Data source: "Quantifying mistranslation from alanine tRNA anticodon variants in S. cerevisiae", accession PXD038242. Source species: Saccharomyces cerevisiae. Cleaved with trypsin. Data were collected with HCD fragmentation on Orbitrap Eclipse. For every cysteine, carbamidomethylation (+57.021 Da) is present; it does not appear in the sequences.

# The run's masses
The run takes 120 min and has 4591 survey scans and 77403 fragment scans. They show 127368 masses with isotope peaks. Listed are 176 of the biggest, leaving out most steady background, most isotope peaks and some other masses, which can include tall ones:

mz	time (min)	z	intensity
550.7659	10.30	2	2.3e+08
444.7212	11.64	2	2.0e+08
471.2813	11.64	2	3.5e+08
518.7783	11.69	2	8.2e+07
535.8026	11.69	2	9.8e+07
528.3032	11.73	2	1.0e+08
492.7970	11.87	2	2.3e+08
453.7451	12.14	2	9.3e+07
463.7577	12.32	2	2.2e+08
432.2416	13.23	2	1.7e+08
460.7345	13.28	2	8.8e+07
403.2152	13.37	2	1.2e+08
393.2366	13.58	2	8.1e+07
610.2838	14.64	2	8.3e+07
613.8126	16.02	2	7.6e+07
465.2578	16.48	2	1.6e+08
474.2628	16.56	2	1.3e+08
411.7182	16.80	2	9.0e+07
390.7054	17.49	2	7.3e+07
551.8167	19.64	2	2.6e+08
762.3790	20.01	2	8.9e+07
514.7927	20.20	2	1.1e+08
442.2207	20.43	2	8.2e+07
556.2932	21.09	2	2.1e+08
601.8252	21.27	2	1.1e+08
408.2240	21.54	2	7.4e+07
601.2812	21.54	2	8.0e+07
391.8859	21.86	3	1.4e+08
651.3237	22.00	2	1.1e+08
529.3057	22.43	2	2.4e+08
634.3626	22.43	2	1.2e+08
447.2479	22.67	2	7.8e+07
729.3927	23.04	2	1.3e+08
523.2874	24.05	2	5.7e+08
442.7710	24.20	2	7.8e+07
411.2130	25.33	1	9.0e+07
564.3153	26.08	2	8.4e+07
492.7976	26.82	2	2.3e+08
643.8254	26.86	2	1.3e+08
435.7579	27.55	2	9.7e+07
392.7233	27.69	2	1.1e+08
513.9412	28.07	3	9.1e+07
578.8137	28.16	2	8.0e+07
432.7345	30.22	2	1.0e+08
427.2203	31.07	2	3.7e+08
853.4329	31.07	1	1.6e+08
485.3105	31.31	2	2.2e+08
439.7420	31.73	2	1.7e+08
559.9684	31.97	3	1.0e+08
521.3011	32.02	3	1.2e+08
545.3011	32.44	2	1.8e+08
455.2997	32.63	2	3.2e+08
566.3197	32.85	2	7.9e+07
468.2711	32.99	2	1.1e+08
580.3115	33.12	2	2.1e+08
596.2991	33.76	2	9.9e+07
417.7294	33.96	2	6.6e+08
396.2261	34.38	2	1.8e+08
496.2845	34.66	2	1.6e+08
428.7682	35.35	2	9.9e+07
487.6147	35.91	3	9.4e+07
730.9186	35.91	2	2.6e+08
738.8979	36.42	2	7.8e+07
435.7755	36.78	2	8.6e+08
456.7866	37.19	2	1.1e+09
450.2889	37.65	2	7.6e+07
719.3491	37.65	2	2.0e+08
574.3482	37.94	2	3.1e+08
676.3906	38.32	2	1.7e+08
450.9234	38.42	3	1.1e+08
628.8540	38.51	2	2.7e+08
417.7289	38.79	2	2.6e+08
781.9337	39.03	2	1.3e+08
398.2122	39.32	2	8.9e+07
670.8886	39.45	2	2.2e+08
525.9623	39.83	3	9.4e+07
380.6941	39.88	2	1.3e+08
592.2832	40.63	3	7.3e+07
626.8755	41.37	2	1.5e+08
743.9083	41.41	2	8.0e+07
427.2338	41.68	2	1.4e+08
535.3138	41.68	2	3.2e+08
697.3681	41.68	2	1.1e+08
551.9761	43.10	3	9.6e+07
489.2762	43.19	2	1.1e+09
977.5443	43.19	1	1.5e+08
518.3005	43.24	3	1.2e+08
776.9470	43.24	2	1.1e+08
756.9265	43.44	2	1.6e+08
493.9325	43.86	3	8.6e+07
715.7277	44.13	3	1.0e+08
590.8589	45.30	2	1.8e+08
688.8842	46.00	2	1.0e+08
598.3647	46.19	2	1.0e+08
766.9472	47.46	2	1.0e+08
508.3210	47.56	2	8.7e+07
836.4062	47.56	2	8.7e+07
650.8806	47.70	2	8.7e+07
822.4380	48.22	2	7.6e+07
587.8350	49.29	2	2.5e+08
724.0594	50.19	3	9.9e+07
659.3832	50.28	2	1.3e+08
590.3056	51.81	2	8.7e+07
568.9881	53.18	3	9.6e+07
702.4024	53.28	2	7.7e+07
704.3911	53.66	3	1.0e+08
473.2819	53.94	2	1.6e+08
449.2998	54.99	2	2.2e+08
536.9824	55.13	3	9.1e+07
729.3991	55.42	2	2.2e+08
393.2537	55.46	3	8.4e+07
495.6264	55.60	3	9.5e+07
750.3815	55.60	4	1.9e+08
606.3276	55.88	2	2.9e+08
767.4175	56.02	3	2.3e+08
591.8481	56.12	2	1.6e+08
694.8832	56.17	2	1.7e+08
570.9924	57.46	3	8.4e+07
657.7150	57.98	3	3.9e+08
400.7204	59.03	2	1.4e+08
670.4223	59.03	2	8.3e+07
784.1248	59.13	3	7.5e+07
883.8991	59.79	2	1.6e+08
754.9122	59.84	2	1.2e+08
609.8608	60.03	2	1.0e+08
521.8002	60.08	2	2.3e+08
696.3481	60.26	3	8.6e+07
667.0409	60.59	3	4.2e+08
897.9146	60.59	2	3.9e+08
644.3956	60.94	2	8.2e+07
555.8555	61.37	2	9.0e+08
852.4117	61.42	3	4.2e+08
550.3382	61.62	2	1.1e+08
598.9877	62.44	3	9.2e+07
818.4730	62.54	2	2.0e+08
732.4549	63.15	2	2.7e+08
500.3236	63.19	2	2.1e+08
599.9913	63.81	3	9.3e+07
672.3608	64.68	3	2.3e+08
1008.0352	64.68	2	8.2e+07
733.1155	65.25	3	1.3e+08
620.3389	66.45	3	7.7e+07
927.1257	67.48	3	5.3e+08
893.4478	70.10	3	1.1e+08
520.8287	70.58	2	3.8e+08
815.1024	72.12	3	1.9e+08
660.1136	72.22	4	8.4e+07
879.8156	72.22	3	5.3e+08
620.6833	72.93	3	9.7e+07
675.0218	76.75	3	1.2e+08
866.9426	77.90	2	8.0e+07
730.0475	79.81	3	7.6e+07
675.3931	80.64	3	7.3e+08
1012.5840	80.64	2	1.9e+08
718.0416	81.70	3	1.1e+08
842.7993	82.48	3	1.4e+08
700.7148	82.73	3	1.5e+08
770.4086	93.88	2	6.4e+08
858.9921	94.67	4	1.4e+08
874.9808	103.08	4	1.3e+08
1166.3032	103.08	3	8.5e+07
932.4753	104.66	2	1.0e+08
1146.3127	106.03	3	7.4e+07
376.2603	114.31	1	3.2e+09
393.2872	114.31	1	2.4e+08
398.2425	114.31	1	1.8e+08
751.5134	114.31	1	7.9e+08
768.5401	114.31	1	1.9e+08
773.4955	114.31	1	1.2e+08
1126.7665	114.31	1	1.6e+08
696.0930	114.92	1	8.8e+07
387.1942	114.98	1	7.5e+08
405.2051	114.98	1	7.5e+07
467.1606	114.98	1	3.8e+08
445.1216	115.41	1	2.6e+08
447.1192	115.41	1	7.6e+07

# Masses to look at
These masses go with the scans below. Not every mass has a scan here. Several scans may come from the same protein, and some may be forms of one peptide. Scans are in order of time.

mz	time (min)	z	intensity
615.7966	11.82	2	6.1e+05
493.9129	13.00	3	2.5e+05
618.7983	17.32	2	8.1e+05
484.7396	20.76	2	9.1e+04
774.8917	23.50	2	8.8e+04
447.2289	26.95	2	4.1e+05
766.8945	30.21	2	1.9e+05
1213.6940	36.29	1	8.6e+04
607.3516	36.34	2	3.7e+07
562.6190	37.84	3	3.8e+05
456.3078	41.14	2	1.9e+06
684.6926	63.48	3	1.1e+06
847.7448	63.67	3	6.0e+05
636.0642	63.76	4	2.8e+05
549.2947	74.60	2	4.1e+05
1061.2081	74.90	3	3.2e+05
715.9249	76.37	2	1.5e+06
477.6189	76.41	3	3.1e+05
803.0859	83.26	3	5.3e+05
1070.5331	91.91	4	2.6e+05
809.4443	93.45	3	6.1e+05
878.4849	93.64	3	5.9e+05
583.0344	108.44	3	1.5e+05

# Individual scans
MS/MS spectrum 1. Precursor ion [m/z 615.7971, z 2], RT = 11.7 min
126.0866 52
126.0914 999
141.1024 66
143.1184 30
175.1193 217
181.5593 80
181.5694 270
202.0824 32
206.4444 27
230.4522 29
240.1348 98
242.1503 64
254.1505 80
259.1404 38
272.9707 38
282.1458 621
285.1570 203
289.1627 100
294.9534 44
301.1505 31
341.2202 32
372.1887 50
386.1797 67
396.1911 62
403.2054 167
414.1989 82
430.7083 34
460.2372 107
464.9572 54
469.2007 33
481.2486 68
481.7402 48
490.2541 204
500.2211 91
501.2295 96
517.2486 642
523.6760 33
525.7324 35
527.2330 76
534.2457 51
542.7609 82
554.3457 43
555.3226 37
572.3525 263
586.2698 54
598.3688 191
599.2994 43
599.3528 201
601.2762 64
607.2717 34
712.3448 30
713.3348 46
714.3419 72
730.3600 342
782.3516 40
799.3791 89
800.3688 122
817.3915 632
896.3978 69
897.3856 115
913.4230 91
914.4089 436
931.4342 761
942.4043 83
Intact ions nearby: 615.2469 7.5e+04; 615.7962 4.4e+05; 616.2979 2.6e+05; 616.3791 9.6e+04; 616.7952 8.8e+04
Call: (+42.01)-SK(+42.01)NSNVNNNR - very strong, 99%
Interpreted peaks: 175.12 y1, 289.16 y2, 403.21 y3, 517.25 y4, 730.36 y6, 817.39 y7, 931.43 y8, 414.20 b3, 501.23 b4, 714.34 b6, 386.18 y3-NH3, 500.22 y4-NH3, 713.33 y6-NH3, 799.38 y7-H2O, 800.37 y7-NH3, 913.42 y8-H2O, 914.41 y8-NH3, 542.76 y9-NH3^2, 282.15 b2-H2O, 396.19 b3-H2O, 202.08 int. NS, 285.16 int. K(+42.01)N, 301.15 int. SNV, 372.19 int. K(+42.01)NS, 126.09 imm. K(ac)-NH3, 143.12 imm. K(ac)

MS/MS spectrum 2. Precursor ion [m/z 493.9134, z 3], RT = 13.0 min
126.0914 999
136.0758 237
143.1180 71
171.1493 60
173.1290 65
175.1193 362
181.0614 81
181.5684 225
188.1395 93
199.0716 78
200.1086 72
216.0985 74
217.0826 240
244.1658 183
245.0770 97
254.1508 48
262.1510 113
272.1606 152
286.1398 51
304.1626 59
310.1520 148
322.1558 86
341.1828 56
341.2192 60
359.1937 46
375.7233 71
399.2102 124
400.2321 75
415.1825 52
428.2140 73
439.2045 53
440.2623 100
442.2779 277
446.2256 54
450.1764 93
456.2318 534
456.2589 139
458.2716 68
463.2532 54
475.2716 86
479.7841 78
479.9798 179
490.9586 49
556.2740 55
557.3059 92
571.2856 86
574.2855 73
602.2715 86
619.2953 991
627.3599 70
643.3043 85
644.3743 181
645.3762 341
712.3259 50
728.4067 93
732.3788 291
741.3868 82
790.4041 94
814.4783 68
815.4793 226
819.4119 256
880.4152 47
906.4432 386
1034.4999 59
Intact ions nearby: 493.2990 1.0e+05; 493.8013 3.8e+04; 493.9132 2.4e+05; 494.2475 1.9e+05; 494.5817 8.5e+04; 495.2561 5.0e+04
Call: K(+42.01)TSSQSSIYGHSR - moderate, 65%; else (+42.01)-KTSSQSSIYGHSR - very weak, 30%
Interpreted peaks under the best match: 175.12 y1, 262.15 y2, 399.21 y3, 200.11 y3^2, 456.23 y4, 619.30 y5, 310.15 y5^2, 732.38 y6, 819.41 y7, 906.44 y8, 1034.50 y9, 272.16 b2, 359.19 b3, 446.23 b4, 574.29 b5, 439.20 y4-NH3, 602.27 y5-NH3, 254.15 b2-H2O, 341.18 b3-H2O, 428.21 b4-H2O, 556.27 b5-H2O, 643.30 b6-H2O, 322.16 b6-H2O^2, 143.12 a1, 244.17 a2, 216.10 int. SQ, 126.09 imm. K(ac)-NH3, 136.08 imm. Y

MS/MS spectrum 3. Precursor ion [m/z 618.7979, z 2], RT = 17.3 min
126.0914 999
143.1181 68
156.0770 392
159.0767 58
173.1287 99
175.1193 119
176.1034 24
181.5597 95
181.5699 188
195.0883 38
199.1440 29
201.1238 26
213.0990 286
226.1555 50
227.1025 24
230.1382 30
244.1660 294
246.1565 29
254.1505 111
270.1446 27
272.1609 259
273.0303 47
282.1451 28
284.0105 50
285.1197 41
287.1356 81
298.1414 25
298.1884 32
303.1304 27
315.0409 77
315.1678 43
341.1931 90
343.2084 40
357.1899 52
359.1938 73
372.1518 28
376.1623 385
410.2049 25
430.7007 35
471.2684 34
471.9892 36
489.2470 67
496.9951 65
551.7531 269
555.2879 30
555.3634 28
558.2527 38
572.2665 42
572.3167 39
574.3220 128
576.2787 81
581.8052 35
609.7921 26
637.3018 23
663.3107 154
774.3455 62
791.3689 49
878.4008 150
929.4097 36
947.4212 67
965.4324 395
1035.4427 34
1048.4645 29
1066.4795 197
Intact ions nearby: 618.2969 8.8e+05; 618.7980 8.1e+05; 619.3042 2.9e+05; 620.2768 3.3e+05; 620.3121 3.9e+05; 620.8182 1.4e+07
Call: K(+42.01)TSSQSSIYGH - very strong, 99%
Interpreted peaks: 156.08 y1, 213.10 y2, 376.16 y3, 489.25 y4, 576.28 y5, 663.31 y6, 791.37 y7, 878.40 y8, 965.43 y9, 1066.48 y10, 272.16 b2, 359.19 b3, 195.09 y2-H2O, 774.35 y7-NH3, 430.70 y8-H2O^2, 947.42 y9-H2O, 1048.46 y10-H2O, 254.15 b2-H2O, 143.12 a1, 244.17 a2, 609.79 precursor-H2O^2, 173.13 int. SI-CO, 201.12 int. SI, 285.12 int. SSQ-H2O, 303.13 int. SSQ, 126.09 imm. K(ac)-NH3

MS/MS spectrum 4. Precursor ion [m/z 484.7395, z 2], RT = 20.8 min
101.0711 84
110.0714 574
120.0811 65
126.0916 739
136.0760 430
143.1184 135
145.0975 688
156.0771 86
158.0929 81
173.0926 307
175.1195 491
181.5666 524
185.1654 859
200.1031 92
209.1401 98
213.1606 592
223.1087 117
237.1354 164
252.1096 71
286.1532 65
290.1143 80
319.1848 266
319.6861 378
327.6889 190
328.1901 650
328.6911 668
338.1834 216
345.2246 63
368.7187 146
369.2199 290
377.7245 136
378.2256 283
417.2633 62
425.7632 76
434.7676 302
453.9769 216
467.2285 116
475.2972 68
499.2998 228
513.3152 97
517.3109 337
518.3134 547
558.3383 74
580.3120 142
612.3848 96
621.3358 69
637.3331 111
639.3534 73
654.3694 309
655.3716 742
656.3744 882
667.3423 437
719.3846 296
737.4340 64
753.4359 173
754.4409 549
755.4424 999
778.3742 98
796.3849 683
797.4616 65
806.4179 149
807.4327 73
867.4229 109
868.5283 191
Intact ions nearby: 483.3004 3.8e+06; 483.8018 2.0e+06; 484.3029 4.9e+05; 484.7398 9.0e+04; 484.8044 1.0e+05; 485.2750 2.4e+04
Call: TAESLEYR - very strong, 99%
Interpreted peaks: 175.12 y1, 338.18 y2, 467.23 y3, 580.31 y4, 667.34 y5, 796.38 y6, 867.42 y7, 173.09 b2, 158.09 y1-NH3, 778.37 y6-H2O, 145.10 a2, 136.08 imm. Y

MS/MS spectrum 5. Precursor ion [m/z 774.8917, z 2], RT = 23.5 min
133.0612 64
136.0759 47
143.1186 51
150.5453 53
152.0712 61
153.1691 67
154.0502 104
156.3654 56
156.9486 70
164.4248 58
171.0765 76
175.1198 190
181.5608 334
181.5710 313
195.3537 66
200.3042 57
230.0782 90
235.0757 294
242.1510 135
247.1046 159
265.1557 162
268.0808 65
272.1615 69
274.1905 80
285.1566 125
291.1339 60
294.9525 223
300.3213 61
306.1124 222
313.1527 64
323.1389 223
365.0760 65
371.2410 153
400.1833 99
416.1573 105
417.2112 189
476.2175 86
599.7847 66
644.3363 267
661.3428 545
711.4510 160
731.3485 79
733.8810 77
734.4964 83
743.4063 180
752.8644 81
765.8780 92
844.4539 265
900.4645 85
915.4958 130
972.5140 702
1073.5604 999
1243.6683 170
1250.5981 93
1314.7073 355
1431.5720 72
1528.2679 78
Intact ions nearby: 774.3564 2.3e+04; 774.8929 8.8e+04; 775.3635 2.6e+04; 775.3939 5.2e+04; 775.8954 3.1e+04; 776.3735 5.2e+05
Call: SM(+15.99)AK(+42.01)TGATVGSEPVR - very strong, 99%
Interpreted peaks: 175.12 y1, 274.19 y2, 371.24 y3, 644.34 y6, 743.41 y7, 844.45 y8, 915.50 y9, 972.51 y10, 1073.56 y11, 1243.67 y12, 1314.71 y13, 235.08 b2, 306.11 b3, 476.22 b4, 171.08 b2-CH4SO, 765.88 precursor-H2O^2, 242.15 int. AK(+42.01), 272.16 int. K(+42.01)T, 143.12 imm. K(ac)

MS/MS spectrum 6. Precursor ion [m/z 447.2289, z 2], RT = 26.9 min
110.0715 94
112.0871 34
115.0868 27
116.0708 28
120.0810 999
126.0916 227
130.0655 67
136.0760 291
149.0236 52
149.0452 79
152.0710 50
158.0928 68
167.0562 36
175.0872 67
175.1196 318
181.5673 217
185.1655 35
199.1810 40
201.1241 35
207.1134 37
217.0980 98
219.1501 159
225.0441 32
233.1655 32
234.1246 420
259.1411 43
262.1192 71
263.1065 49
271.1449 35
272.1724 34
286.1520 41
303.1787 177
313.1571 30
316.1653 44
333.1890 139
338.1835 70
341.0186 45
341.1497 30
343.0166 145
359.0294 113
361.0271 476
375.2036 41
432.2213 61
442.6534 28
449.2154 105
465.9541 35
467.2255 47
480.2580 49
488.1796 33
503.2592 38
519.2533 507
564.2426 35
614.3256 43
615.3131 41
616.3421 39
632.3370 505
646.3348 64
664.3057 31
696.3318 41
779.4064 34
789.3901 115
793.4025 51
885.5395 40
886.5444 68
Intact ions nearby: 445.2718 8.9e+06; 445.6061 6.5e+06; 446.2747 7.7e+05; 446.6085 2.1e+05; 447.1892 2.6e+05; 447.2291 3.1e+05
Call: NFLSEQR - very strong, 98%
Interpreted peaks: 175.12 y1, 303.18 y2, 432.22 y3, 519.25 y4, 632.34 y5, 779.41 y6, 262.12 b2, 375.20 b3, 158.09 y1-NH3, 286.15 y2-NH3, 614.33 y5-H2O, 615.31 y5-NH3, 234.12 a2, 201.12 int. LS, 112.09 imm. R-NH3, 120.08 imm. F

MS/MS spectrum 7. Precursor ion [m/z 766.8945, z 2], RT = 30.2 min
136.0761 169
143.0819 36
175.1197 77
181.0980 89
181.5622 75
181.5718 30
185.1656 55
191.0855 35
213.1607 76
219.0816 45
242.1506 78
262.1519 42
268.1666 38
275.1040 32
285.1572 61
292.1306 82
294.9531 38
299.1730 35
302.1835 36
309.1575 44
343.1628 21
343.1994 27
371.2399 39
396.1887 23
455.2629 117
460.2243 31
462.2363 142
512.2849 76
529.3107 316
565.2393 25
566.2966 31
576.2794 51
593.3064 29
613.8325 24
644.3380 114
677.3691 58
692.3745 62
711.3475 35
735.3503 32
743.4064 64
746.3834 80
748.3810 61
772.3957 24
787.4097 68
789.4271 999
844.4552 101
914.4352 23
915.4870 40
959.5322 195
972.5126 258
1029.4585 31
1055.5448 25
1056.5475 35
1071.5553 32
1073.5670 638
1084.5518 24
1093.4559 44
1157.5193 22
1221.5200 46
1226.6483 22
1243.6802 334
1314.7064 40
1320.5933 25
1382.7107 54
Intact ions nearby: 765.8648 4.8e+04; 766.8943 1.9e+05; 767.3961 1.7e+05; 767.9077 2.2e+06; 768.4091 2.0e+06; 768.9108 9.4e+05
Relative to scan 5, this peptide measures about 15.99 Da lighter. The peaks in common include scan 5's y6, y7, y8, y9, y10, y11, y12 and y13. Moved by the same mass: that scan's b2 to 219.08, b4 to 460.22.
Call: SMAK(+42.01)TGATVGSEPVR - very strong, 99%
Interpreted peaks: 175.12 y1, 371.24 y3, 644.34 y6, 743.41 y7, 844.46 y8, 915.49 y9, 972.51 y10, 1073.57 y11, 1243.68 y12, 1314.71 y13, 219.08 b2, 460.22 b4, 1055.54 y11-H2O, 1226.65 y12-NH3, 191.09 a2, 343.20 int. AK(+42.01)T

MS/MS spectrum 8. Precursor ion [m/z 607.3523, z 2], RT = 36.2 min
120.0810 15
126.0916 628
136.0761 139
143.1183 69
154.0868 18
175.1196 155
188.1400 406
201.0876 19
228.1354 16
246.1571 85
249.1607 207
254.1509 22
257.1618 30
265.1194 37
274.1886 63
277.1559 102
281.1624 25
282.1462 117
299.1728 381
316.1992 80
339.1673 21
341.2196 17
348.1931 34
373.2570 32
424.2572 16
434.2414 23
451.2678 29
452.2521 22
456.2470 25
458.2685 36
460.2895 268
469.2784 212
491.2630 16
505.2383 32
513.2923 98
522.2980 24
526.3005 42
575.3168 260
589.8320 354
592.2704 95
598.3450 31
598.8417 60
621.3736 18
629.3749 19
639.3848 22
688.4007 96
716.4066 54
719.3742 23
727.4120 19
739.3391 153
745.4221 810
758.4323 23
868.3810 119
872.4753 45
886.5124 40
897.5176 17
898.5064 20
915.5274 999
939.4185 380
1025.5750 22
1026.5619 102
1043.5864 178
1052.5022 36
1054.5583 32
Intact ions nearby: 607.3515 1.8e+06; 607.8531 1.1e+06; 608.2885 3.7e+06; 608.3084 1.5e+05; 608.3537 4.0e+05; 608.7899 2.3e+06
Call: K(+42.01)QK(+42.01)GIDSVVR - strong, 90%
Interpreted peaks: 175.12 y1, 274.19 y2, 373.26 y3, 460.29 y4, 575.32 y5, 688.40 y6, 745.42 y7, 915.53 y8, 458.27 y8^2, 1043.59 y9, 522.30 y9^2, 299.17 b2, 469.28 b3, 526.30 b4, 639.38 b5, 257.16 y2-NH3, 727.41 y7-H2O, 897.52 y8-H2O, 898.51 y8-NH3, 1025.58 y9-H2O, 1026.56 y9-NH3, 513.29 y9-H2O^2, 281.16 b2-H2O, 282.15 b2-NH3, 451.27 b3-H2O, 452.25 b3-NH3, 621.37 b5-H2O, 143.12 a1, 598.35 precursor-H2O^2, 598.84 precursor-NH3^2, 228.14 int. K(+42.01)G, 341.22 int. K(+42.01)GI, 456.25 int. K(+42.01)GID, 126.09 imm. K(ac)-NH3

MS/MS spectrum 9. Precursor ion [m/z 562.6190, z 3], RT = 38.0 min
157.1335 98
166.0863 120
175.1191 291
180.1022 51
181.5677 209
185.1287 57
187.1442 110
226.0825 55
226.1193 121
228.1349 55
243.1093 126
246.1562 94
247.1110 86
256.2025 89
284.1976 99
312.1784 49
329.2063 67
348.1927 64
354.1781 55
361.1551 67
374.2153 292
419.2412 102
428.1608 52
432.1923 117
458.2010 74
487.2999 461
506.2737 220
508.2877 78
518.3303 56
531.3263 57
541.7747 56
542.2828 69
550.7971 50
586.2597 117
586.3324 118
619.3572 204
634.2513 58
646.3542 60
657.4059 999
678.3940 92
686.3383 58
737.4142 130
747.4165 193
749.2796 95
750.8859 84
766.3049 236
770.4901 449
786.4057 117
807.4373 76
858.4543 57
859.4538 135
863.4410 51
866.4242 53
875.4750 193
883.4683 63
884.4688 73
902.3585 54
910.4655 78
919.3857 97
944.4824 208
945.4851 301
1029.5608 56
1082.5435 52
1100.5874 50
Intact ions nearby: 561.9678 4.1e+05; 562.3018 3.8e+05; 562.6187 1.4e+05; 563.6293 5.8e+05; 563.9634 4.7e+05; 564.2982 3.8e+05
Call: NQSQQPQQQLSPFR - very strong, 99%
Interpreted peaks: 175.12 y1, 419.24 y3, 506.27 y4, 619.36 y5, 747.42 y6, 374.22 y6^2, 875.48 y7, 1100.59 y9, 550.80 y9^2, 786.41 y13^2, 243.11 b2, 458.20 b4, 586.26 b5, 858.45 y7-NH3, 542.28 y9-NH3^2, 226.08 b2-NH3, 354.18 int. QQP

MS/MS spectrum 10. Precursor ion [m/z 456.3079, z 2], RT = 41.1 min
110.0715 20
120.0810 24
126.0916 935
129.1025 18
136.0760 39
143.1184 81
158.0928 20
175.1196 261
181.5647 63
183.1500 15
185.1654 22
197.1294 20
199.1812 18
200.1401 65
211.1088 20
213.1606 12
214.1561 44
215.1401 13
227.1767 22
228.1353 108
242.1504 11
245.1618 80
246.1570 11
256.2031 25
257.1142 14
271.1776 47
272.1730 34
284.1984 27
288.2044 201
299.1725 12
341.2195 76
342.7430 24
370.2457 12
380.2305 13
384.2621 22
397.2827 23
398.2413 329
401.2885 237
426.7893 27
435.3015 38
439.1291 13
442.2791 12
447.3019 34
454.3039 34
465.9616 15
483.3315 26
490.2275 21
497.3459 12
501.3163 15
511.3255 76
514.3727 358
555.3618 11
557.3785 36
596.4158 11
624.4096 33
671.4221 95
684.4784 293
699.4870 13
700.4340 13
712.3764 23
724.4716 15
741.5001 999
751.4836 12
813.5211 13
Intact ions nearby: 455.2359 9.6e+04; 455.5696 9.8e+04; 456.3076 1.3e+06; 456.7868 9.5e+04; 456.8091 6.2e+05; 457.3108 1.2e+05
Call: K(+42.01)K(+42.01)GLILR - strong, 90%
Interpreted peaks: 175.12 y1, 288.20 y2, 401.29 y3, 514.37 y4, 741.50 y6, 341.22 b2, 398.24 b3, 511.33 b4, 624.41 b5, 158.09 y1-NH3, 271.18 y2-NH3, 384.26 y3-NH3, 497.35 y4-NH3, 724.47 y6-NH3, 380.23 b3-H2O, 143.12 a1, 370.25 a3, 483.33 a4, 596.42 a5, 447.30 precursor-H2O^2, 199.18 int. LI-CO, 200.14 int. K(+42.01)G-CO, 227.18 int. LI, 228.14 int. K(+42.01)G, 284.20 int. GLI, 397.28 int. GLIL, 454.30 int. K(+42.01)GLI, 126.09 imm. K(ac)-NH3

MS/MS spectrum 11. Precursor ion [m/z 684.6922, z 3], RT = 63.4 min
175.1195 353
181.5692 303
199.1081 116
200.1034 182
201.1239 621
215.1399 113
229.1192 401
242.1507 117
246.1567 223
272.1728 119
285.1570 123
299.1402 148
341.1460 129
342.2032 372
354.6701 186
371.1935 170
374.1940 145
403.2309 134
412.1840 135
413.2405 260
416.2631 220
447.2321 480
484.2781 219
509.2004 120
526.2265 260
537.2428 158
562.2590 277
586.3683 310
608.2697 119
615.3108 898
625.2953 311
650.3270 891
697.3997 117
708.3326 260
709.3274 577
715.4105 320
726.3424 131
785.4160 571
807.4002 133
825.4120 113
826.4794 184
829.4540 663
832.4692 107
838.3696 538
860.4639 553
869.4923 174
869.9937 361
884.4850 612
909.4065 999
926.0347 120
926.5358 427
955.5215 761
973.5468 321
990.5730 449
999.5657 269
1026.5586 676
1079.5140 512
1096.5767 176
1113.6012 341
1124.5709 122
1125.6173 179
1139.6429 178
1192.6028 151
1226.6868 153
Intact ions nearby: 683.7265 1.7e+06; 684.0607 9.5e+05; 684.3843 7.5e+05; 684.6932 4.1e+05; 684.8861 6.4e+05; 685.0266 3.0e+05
Call: VHGDQLPLIK(+42.01)AEFDGTNR - very strong, 99%
Interpreted peaks: 175.12 y1, 447.23 y4, 562.26 y5, 709.33 y6, 838.37 y7, 909.41 y8, 1079.51 y9, 1192.60 y10, 537.24 b5, 650.33 b6, 374.19 b7^2, 860.46 b8, 973.55 b9, 832.47 a8, 371.19 int. K(+42.01)AE, 484.28 int. IK(+42.01)AE

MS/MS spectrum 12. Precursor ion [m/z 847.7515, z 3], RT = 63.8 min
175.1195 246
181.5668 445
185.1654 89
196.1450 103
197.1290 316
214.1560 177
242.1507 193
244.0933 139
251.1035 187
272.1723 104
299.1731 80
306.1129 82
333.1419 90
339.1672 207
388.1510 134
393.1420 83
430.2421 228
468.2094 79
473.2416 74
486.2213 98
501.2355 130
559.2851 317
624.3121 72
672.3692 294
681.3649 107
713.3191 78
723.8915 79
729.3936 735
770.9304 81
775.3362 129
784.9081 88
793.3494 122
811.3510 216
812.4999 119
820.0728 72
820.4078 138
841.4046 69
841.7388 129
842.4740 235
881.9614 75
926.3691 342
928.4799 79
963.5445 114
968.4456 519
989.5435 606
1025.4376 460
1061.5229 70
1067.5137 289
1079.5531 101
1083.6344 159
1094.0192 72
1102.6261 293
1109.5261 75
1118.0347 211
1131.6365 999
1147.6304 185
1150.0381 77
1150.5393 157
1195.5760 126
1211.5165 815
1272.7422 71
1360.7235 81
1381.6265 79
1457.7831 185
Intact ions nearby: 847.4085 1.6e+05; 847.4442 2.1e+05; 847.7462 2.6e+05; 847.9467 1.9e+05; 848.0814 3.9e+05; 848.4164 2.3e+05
Call: DYNSFNTLEPPAIFQQGHK(+42.01)HR - strong, 90%
Interpreted peaks: 175.12 y1, 1079.55 y8, 1360.72 y11, 1457.78 y12, 729.39 y12^2, 393.14 b3, 784.91 y13-H2O^2, 251.10 a2, 841.74 precursor-H2O^3

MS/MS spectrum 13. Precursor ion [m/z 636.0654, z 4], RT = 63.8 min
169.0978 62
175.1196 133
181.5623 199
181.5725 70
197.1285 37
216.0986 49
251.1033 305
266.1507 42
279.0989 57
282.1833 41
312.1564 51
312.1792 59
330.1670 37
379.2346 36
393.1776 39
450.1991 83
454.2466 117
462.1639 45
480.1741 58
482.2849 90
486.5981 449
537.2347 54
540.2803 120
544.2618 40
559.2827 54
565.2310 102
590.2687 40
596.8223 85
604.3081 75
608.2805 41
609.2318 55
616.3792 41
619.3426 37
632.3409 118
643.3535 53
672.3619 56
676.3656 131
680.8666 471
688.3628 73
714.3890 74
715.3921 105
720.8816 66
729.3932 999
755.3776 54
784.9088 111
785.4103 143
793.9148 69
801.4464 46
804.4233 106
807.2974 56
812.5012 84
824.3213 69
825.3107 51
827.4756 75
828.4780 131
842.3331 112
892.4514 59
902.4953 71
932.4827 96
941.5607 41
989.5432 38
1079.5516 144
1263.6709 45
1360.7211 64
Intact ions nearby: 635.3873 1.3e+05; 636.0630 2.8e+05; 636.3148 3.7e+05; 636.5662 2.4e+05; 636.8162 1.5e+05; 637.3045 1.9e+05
Same neutral mass as scan 12, in a different charge state and at about the same time. Shared peaks include scan 12's y1, y8, y11 and y12^2.
Call: DYNSFNTLEPPAIFQQGHK(+42.01)HR - very strong, 99%
Interpreted peaks: 175.12 y1, 312.18 y2, 482.28 y3, 619.34 y4, 676.37 y5, 804.42 y6, 932.48 y7, 1079.55 y8, 540.28 y8^2, 596.82 y9^2, 1263.67 y10, 632.34 y10^2, 1360.72 y11, 680.87 y11^2, 454.25 y11^3, 729.39 y12^2, 486.60 y12^3, 793.91 y13^2, 279.10 b2, 480.17 b4, 842.33 b7, 720.88 y12-NH3^2, 784.91 y13-H2O^2, 462.16 b4-H2O, 609.23 b5-H2O, 824.32 b7-H2O, 825.31 b7-NH3, 251.10 a2, 169.10 int. PA, 216.10 int. NT, 266.15 int. PPA, 282.18 int. PAI, 379.23 int. PPAI, 450.20 int. SFNT, 785.41 y13-H2O^2 M+1
Probable second peptide in the scan: DLTILASGPNLR [z=2] - 330.17 b3, 643.35 y6, 714.39 y7, 827.48 y8

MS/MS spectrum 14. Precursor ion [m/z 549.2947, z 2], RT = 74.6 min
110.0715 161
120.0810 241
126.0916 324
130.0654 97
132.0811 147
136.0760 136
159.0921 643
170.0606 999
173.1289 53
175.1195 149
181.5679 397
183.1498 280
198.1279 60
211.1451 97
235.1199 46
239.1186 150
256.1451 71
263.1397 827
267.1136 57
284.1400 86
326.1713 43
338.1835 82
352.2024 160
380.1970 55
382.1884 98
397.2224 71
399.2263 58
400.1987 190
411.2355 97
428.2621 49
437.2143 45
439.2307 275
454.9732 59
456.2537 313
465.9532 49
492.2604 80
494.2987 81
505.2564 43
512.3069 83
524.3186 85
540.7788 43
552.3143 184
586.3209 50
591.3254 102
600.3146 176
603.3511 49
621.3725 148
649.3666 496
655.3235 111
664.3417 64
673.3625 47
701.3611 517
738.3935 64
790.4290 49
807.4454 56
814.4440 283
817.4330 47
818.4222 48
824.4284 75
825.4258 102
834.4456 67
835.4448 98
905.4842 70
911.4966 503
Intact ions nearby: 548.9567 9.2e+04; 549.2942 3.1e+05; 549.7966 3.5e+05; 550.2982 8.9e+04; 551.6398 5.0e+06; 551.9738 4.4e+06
Call: WPITSLHPF - very strong, 99%
Interpreted peaks: 263.14 y2, 400.20 y3, 600.31 y5, 701.36 y6, 814.44 y7, 911.50 y8, 456.25 y8^2, 284.14 b2, 397.22 b3, 835.44 b7, 382.19 y3-H2O, 817.43 b7-H2O, 256.15 a2, 807.45 a7, 540.78 precursor-NH3^2, 183.15 int. PI-CO, 211.15 int. PI, 235.12 int. HP, 338.18 int. SLH, 399.23 int. PITS, 439.23 int. TSLH, 512.31 int. PITSL, 649.37 int. PITSLH, 110.07 imm. H, 120.08 imm. F, 159.09 imm. W

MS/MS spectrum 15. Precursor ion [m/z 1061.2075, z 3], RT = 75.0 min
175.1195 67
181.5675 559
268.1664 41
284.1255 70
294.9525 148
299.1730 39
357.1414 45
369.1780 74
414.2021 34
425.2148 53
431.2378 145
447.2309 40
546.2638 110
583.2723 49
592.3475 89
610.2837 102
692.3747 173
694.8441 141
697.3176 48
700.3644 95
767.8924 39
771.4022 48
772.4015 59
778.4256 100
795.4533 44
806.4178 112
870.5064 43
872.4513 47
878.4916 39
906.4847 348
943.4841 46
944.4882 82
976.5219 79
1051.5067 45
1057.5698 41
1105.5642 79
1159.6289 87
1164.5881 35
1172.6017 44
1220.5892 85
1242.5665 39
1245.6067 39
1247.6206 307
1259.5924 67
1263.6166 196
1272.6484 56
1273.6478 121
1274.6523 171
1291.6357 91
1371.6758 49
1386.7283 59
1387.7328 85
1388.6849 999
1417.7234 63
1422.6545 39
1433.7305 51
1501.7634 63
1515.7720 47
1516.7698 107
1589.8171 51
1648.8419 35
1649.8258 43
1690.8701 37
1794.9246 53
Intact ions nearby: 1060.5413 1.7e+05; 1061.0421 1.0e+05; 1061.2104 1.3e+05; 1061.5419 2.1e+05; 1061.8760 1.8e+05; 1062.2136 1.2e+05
Call: VLELHWQPGVDSATFIPADEK(+42.01)NPK(+42.01)SYR - strong, 90%
Interpreted peaks: 175.12 y1, 425.21 y3, 692.37 y5, 806.42 y6, 976.52 y7, 1105.56 y8, 1220.59 y9, 1291.64 y10, 1388.68 y11, 694.84 y11^2, 1501.76 y12, 1648.84 y13, 592.35 b5, 778.43 b6, 906.48 b7, 1159.63 b10, 1274.65 b11, 1515.77 b14-H2O, 878.49 a7, 268.17 int. PK(+42.01), 284.13 int. PAD, 369.18 int. PGVD, 414.20 int. EK(+42.01)N, 583.27 int. PADEK(+42.01), 697.32 int. PADEK(+42.01)N

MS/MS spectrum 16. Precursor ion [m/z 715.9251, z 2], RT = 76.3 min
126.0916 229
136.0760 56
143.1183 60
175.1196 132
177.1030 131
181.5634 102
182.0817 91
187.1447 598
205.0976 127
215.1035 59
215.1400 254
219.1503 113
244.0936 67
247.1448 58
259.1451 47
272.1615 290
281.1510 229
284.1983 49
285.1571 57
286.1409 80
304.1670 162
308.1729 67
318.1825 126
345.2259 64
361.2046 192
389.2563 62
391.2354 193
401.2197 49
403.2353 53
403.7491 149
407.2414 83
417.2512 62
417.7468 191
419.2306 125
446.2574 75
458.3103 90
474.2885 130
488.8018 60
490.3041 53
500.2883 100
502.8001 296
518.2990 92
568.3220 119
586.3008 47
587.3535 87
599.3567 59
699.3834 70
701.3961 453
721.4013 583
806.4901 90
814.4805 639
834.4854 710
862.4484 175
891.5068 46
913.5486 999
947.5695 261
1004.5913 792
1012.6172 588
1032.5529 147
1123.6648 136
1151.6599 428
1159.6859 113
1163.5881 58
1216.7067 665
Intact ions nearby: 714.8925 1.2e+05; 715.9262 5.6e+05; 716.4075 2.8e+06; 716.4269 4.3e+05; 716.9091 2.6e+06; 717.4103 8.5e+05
Call: TLGFVVINEIK(+42.01)R - very strong, 99%
Interpreted peaks: 175.12 y1, 345.23 y2, 458.31 y3, 587.35 y4, 701.40 y5, 814.48 y6, 913.55 y7, 1012.62 y8, 1159.69 y9, 1216.71 y10, 215.14 b2, 272.16 b3, 419.23 b4, 518.30 b5, 401.22 b4-H2O, 500.29 b5-H2O, 599.36 b6-H2O, 187.14 a2, 391.24 a4, 490.30 a5, 177.10 int. GF-CO, 205.10 int. GF, 219.15 int. FV-CO, 244.09 int. NE, 247.14 int. FV, 284.20 int. IK(+42.01), 304.17 int. GFV, 318.18 int. LGF, 403.24 int. GFVV, 417.25 int. LGFV, 126.09 imm. K(ac)-NH3, 143.12 imm. K(ac)

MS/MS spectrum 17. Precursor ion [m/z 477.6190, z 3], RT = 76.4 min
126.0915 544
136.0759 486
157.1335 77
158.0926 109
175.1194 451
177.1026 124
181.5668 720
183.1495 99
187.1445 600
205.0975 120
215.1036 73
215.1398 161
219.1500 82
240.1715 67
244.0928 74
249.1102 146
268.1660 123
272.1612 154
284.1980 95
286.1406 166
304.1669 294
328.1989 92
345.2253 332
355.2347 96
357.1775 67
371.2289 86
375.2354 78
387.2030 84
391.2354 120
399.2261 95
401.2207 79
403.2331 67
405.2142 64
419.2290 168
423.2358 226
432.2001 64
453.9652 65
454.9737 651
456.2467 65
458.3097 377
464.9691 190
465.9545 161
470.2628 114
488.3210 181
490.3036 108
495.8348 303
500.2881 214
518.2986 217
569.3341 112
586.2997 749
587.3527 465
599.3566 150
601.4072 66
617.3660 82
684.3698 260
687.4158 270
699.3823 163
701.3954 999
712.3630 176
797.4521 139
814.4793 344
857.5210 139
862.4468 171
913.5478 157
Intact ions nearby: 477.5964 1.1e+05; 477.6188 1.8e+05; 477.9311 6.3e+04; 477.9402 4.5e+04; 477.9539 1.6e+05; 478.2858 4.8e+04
Same neutral mass as scan 16, at another charge and at about the same time. Recurring here: that scan's b5, y1, y2, y3, y4, y5, y6 and y7.
Call: TLGFVVINEIK(+42.01)R - very strong, 99%
Interpreted peaks: 175.12 y1, 345.23 y2, 458.31 y3, 587.35 y4, 701.40 y5, 814.48 y6, 913.55 y7, 215.14 b2, 272.16 b3, 419.23 b4, 518.30 b5, 617.37 b6, 158.09 y1-NH3, 328.20 y2-NH3, 684.37 y5-NH3, 797.45 y6-NH3, 399.23 y6-NH3^2, 401.22 b4-H2O, 500.29 b5-H2O, 599.36 b6-H2O, 187.14 a2, 391.24 a4, 490.30 a5, 177.10 int. GF-CO, 205.10 int. GF, 244.09 int. NE, 284.20 int. IK(+42.01), 304.17 int. GFV, 357.18 int. INE, 403.23 int. GFVV, 456.25 int. VINE, 470.26 int. INEI, 126.09 imm. K(ac)-NH3

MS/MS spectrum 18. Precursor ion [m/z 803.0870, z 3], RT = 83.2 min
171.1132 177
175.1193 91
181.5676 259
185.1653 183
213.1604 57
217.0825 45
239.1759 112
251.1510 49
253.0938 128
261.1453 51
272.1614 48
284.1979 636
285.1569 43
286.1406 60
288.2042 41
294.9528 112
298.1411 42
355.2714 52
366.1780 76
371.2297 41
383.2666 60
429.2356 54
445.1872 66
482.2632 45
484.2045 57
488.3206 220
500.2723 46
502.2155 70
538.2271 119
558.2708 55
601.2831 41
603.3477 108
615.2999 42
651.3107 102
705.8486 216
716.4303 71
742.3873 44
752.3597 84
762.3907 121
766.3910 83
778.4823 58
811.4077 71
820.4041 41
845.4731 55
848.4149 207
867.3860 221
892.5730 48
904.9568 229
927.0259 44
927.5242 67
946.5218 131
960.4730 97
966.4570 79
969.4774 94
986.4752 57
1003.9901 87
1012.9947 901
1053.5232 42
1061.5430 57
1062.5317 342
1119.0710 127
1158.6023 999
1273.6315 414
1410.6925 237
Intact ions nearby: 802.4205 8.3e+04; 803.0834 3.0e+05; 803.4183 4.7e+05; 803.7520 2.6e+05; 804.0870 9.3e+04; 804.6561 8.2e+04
Call: GILVSELGDIHDPDTEIDSILR - very strong, 99%
Interpreted peaks: 175.12 y1, 288.20 y2, 488.32 y4, 603.35 y5, 716.43 y6, 845.47 y7, 946.52 y8, 1061.54 y9, 1158.60 y10, 1273.63 y11, 1410.69 y12, 705.85 y12^2, 762.39 y13^2, 848.41 y15^2, 904.96 y16^2, 969.48 y17^2, 1012.99 y18^2, 1062.53 y19^2, 1119.07 y20^2, 171.11 b2, 284.20 b3, 383.27 b4, 960.47 b18^2, 1003.99 b19^2, 1053.52 y19-H2O^2, 355.27 a4, 185.17 int. LV-CO, 213.16 int. LV, 217.08 int. SE, 251.15 int. IH, 253.09 int. HD, 286.14 int. LGD, 366.18 int. DIH, 429.24 int. LVSE

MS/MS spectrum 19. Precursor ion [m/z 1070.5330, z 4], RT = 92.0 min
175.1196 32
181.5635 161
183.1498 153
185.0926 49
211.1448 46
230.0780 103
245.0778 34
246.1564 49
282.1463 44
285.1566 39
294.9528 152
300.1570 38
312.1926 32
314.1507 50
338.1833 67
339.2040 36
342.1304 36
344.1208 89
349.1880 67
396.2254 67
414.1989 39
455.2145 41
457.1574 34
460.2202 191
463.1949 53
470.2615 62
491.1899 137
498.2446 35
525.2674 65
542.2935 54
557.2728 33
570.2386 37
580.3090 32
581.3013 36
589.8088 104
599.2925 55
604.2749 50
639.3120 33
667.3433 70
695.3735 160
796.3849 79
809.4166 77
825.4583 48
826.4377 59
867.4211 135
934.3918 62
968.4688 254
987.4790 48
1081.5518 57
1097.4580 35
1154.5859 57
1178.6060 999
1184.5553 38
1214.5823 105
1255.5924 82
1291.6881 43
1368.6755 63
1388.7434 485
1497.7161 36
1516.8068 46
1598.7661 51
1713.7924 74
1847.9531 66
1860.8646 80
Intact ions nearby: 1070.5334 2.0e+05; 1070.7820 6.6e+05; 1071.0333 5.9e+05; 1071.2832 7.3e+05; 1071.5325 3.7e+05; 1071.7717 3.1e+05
Relative to scan 4, the neutral mass is about 3310.64 Da heavier. Recurring here: scan 4's y1, y2, y4, y5, y6 and y7.
Call: DNNFLSNEYLDQK(+42.01)NPQK(+42.01)EK(+42.01)PSFQPLPLTAESLEYR - moderate, 75%; else other - very weak, 25%
Interpreted peaks: 175.12 y1, 338.18 y2, 580.31 y4, 667.34 y5, 796.38 y6, 867.42 y7, 968.47 y8, 1081.55 y9, 1178.61 y10, 589.81 y10^2, 1291.69 y11, 1388.74 y12, 1516.81 y13, 1847.95 y16, 230.08 b2, 344.12 b3, 491.19 b4, 604.27 b5, 934.39 b8, 1097.46 b9, 282.15 y4-NH3^2, 463.19 a4, 183.15 int. PL-CO, 185.09 int. PS, 211.14 int. PL, 285.16 int. K(+42.01)N, 300.16 int. K(+42.01)E, 312.19 int. PLT, 339.20 int. QPL, 396.23 int. PQK(+42.01), 414.20 int. DQK(+42.01), 460.22 int. PSFQ, 470.26 int. K(+42.01)EK(+42.01), 525.27 int. PQK(+42.01)E, 557.27 int. PSFQP, 695.37 int. PQK(+42.01)EK(+42.01)

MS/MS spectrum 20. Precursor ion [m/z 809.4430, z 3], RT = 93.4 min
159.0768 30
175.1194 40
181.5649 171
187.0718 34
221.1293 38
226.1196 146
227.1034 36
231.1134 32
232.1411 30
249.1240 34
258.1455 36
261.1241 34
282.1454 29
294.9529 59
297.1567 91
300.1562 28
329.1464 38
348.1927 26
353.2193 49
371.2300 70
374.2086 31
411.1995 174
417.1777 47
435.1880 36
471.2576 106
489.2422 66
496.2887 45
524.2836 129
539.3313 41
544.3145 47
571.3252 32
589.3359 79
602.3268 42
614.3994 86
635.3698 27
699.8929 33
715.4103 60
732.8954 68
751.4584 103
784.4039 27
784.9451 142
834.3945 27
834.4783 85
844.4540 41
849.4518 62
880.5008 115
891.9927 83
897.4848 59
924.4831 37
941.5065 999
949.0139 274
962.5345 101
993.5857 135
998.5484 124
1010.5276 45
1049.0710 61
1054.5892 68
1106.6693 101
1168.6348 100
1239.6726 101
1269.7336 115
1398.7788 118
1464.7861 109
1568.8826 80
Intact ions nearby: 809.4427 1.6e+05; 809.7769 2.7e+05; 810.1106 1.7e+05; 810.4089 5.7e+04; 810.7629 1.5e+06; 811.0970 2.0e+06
Call: K(+42.01)SLFAPYLPQANIPELIQEGR - very strong, 98%
Interpreted peaks: 175.12 y1, 232.14 y2, 489.24 y4, 602.33 y5, 715.41 y6, 844.45 y7, 941.51 y8, 471.26 y8^2, 1054.59 y9, 1168.63 y10, 1239.67 y11, 1464.79 y13, 732.90 y13^2, 258.15 b2, 371.23 b3, 589.34 b5, 849.45 b7, 962.53 b8, 924.48 y8-NH3, 353.22 b3-H2O, 571.33 b5-H2O, 159.08 int. EG-CO, 187.07 int. EG, 226.12 int. PQ, 227.10 int. PE, 261.12 int. PY, 297.16 int. PQA, 348.19 int. SLF, 374.21 int. PYL, 411.20 int. PQAN, 524.28 int. PQANI

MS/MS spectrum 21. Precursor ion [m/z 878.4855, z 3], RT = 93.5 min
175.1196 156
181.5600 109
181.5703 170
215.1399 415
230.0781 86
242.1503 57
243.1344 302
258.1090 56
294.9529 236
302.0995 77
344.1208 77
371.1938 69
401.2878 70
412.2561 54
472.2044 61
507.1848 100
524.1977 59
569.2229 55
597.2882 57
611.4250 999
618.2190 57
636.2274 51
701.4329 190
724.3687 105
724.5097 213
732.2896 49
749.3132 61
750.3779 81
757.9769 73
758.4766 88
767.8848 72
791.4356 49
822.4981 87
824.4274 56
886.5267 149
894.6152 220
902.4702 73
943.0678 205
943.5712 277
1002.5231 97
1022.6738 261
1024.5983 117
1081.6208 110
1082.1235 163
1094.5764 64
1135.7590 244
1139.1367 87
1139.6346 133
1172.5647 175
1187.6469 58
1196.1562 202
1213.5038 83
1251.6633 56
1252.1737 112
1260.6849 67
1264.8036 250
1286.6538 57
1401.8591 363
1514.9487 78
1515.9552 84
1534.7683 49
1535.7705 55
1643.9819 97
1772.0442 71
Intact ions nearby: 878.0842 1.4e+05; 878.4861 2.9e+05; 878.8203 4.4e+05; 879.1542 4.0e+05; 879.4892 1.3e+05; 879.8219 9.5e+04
Call: IENDNYIQEIHELQK(+42.01)IPILLR - very strong, 99%
Interpreted peaks: 175.12 y1, 401.29 y3, 611.43 y5, 724.51 y6, 894.62 y7, 1022.67 y8, 1135.76 y9, 1264.80 y10, 1401.86 y11, 701.43 y11^2, 1514.95 y12, 757.98 y12^2, 1643.98 y13, 822.50 y13^2, 1772.04 y14, 886.53 y14^2, 943.07 y15^2, 1024.60 y16^2, 1081.62 y17^2, 1139.14 y18^2, 1196.16 y19^2, 1260.68 y20^2, 243.13 b2, 472.20 b4, 749.31 b6, 1187.65 y19-NH3^2, 1251.66 y20-H2O^2, 1252.17 y20-NH3^2, 569.22 b5-NH3, 732.29 b6-NH3, 215.14 a2, 230.08 int. ND, 242.15 int. IQ, 258.11 int. QE, 344.12 int. NDN, 371.19 int. IQE, 412.26 int. LQK(+42.01), 507.18 int. NDNY, 758.48 y12^2 M+1, 943.57 y15^2 M+1, 1082.12 y17^2 M+1, 1139.63 y18^2 M+1, 1515.96 y12 M+1

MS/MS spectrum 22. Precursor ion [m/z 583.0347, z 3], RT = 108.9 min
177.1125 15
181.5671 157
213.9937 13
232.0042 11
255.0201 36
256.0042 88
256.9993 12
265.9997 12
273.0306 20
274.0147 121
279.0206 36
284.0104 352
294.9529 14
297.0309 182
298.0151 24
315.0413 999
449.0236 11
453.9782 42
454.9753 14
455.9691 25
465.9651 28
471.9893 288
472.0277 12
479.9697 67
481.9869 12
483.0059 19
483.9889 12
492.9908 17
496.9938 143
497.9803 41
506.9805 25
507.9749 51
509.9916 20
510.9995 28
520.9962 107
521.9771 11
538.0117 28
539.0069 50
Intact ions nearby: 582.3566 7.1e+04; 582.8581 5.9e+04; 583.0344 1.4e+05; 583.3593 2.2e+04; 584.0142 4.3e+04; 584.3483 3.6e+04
Call: no reliable match

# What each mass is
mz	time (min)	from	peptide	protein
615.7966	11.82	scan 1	(+42.01)-SK(+42.01)NSNVNNNR	SSD1
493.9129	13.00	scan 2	K(+42.01)TSSQSSIYGHSR (site uncertain)	SSD1
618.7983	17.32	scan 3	K(+42.01)TSSQSSIYGH	SSD1
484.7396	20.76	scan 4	TAESLEYR	SSD1
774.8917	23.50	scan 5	SM(+15.99)AK(+42.01)TGATVGSEPVR	BUD27
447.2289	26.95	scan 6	NFLSEQR	BUD27
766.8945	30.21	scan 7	SMAK(+42.01)TGATVGSEPVR	BUD27
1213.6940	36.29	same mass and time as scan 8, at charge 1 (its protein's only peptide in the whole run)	K(+42.01)QK(+42.01)GIDSVVR	RPL32 (rests on one peptide)
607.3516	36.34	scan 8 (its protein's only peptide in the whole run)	K(+42.01)QK(+42.01)GIDSVVR	RPL32 (rests on one peptide)
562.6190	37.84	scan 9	NQSQQPQQQLSPFR	SSD1
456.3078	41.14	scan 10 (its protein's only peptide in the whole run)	K(+42.01)K(+42.01)GLILR	BRE2 (rests on one peptide)
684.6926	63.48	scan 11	VHGDQLPLIK(+42.01)AEFDGTNR	SSD1
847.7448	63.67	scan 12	DYNSFNTLEPPAIFQQGHK(+42.01)HR	SSD1
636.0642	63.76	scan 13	DYNSFNTLEPPAIFQQGHK(+42.01)HR	SSD1
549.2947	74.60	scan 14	WPITSLHPF	SSD1
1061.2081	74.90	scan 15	VLELHWQPGVDSATFIPADEK(+42.01)NPK(+42.01)SYR	SSD1
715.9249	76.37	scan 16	TLGFVVINEIK(+42.01)R	SSD1
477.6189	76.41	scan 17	TLGFVVINEIK(+42.01)R	SSD1
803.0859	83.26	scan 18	GILVSELGDIHDPDTEIDSILR	SSD1
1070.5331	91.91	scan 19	DNNFLSNEYLDQK(+42.01)NPQK(+42.01)EK(+42.01)PSFQPLPLTAESLEYR (uncertain)	SSD1, if the peptide is right
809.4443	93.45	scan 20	K(+42.01)SLFAPYLPQANIPELIQEGR	SSD1
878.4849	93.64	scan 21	IENDNYIQEIHELQK(+42.01)IPILLR	SSD1
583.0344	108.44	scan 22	not assigned	-

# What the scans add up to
- Scans 1, 2, 3, 4, 9, 11, 12, 13, 14, 15, 16, 17, 18, 20 and 21: 13 peptides of Protein SSD1 (SSD1, P24276). These scans cover residues 2-11, 149-161, 276-289, 297-317, 338-358, 624-654, 682-689, 877-888, 1093-1137 and 1208-1228 of its 1250 residues. Scan 19 may belong here too.
- Scans 5, 6 and 7: 2 peptides of Bud site selection protein 27 (BUD27, P43573). These scans cover residues 20-26 and 619-633 of its 796 residues.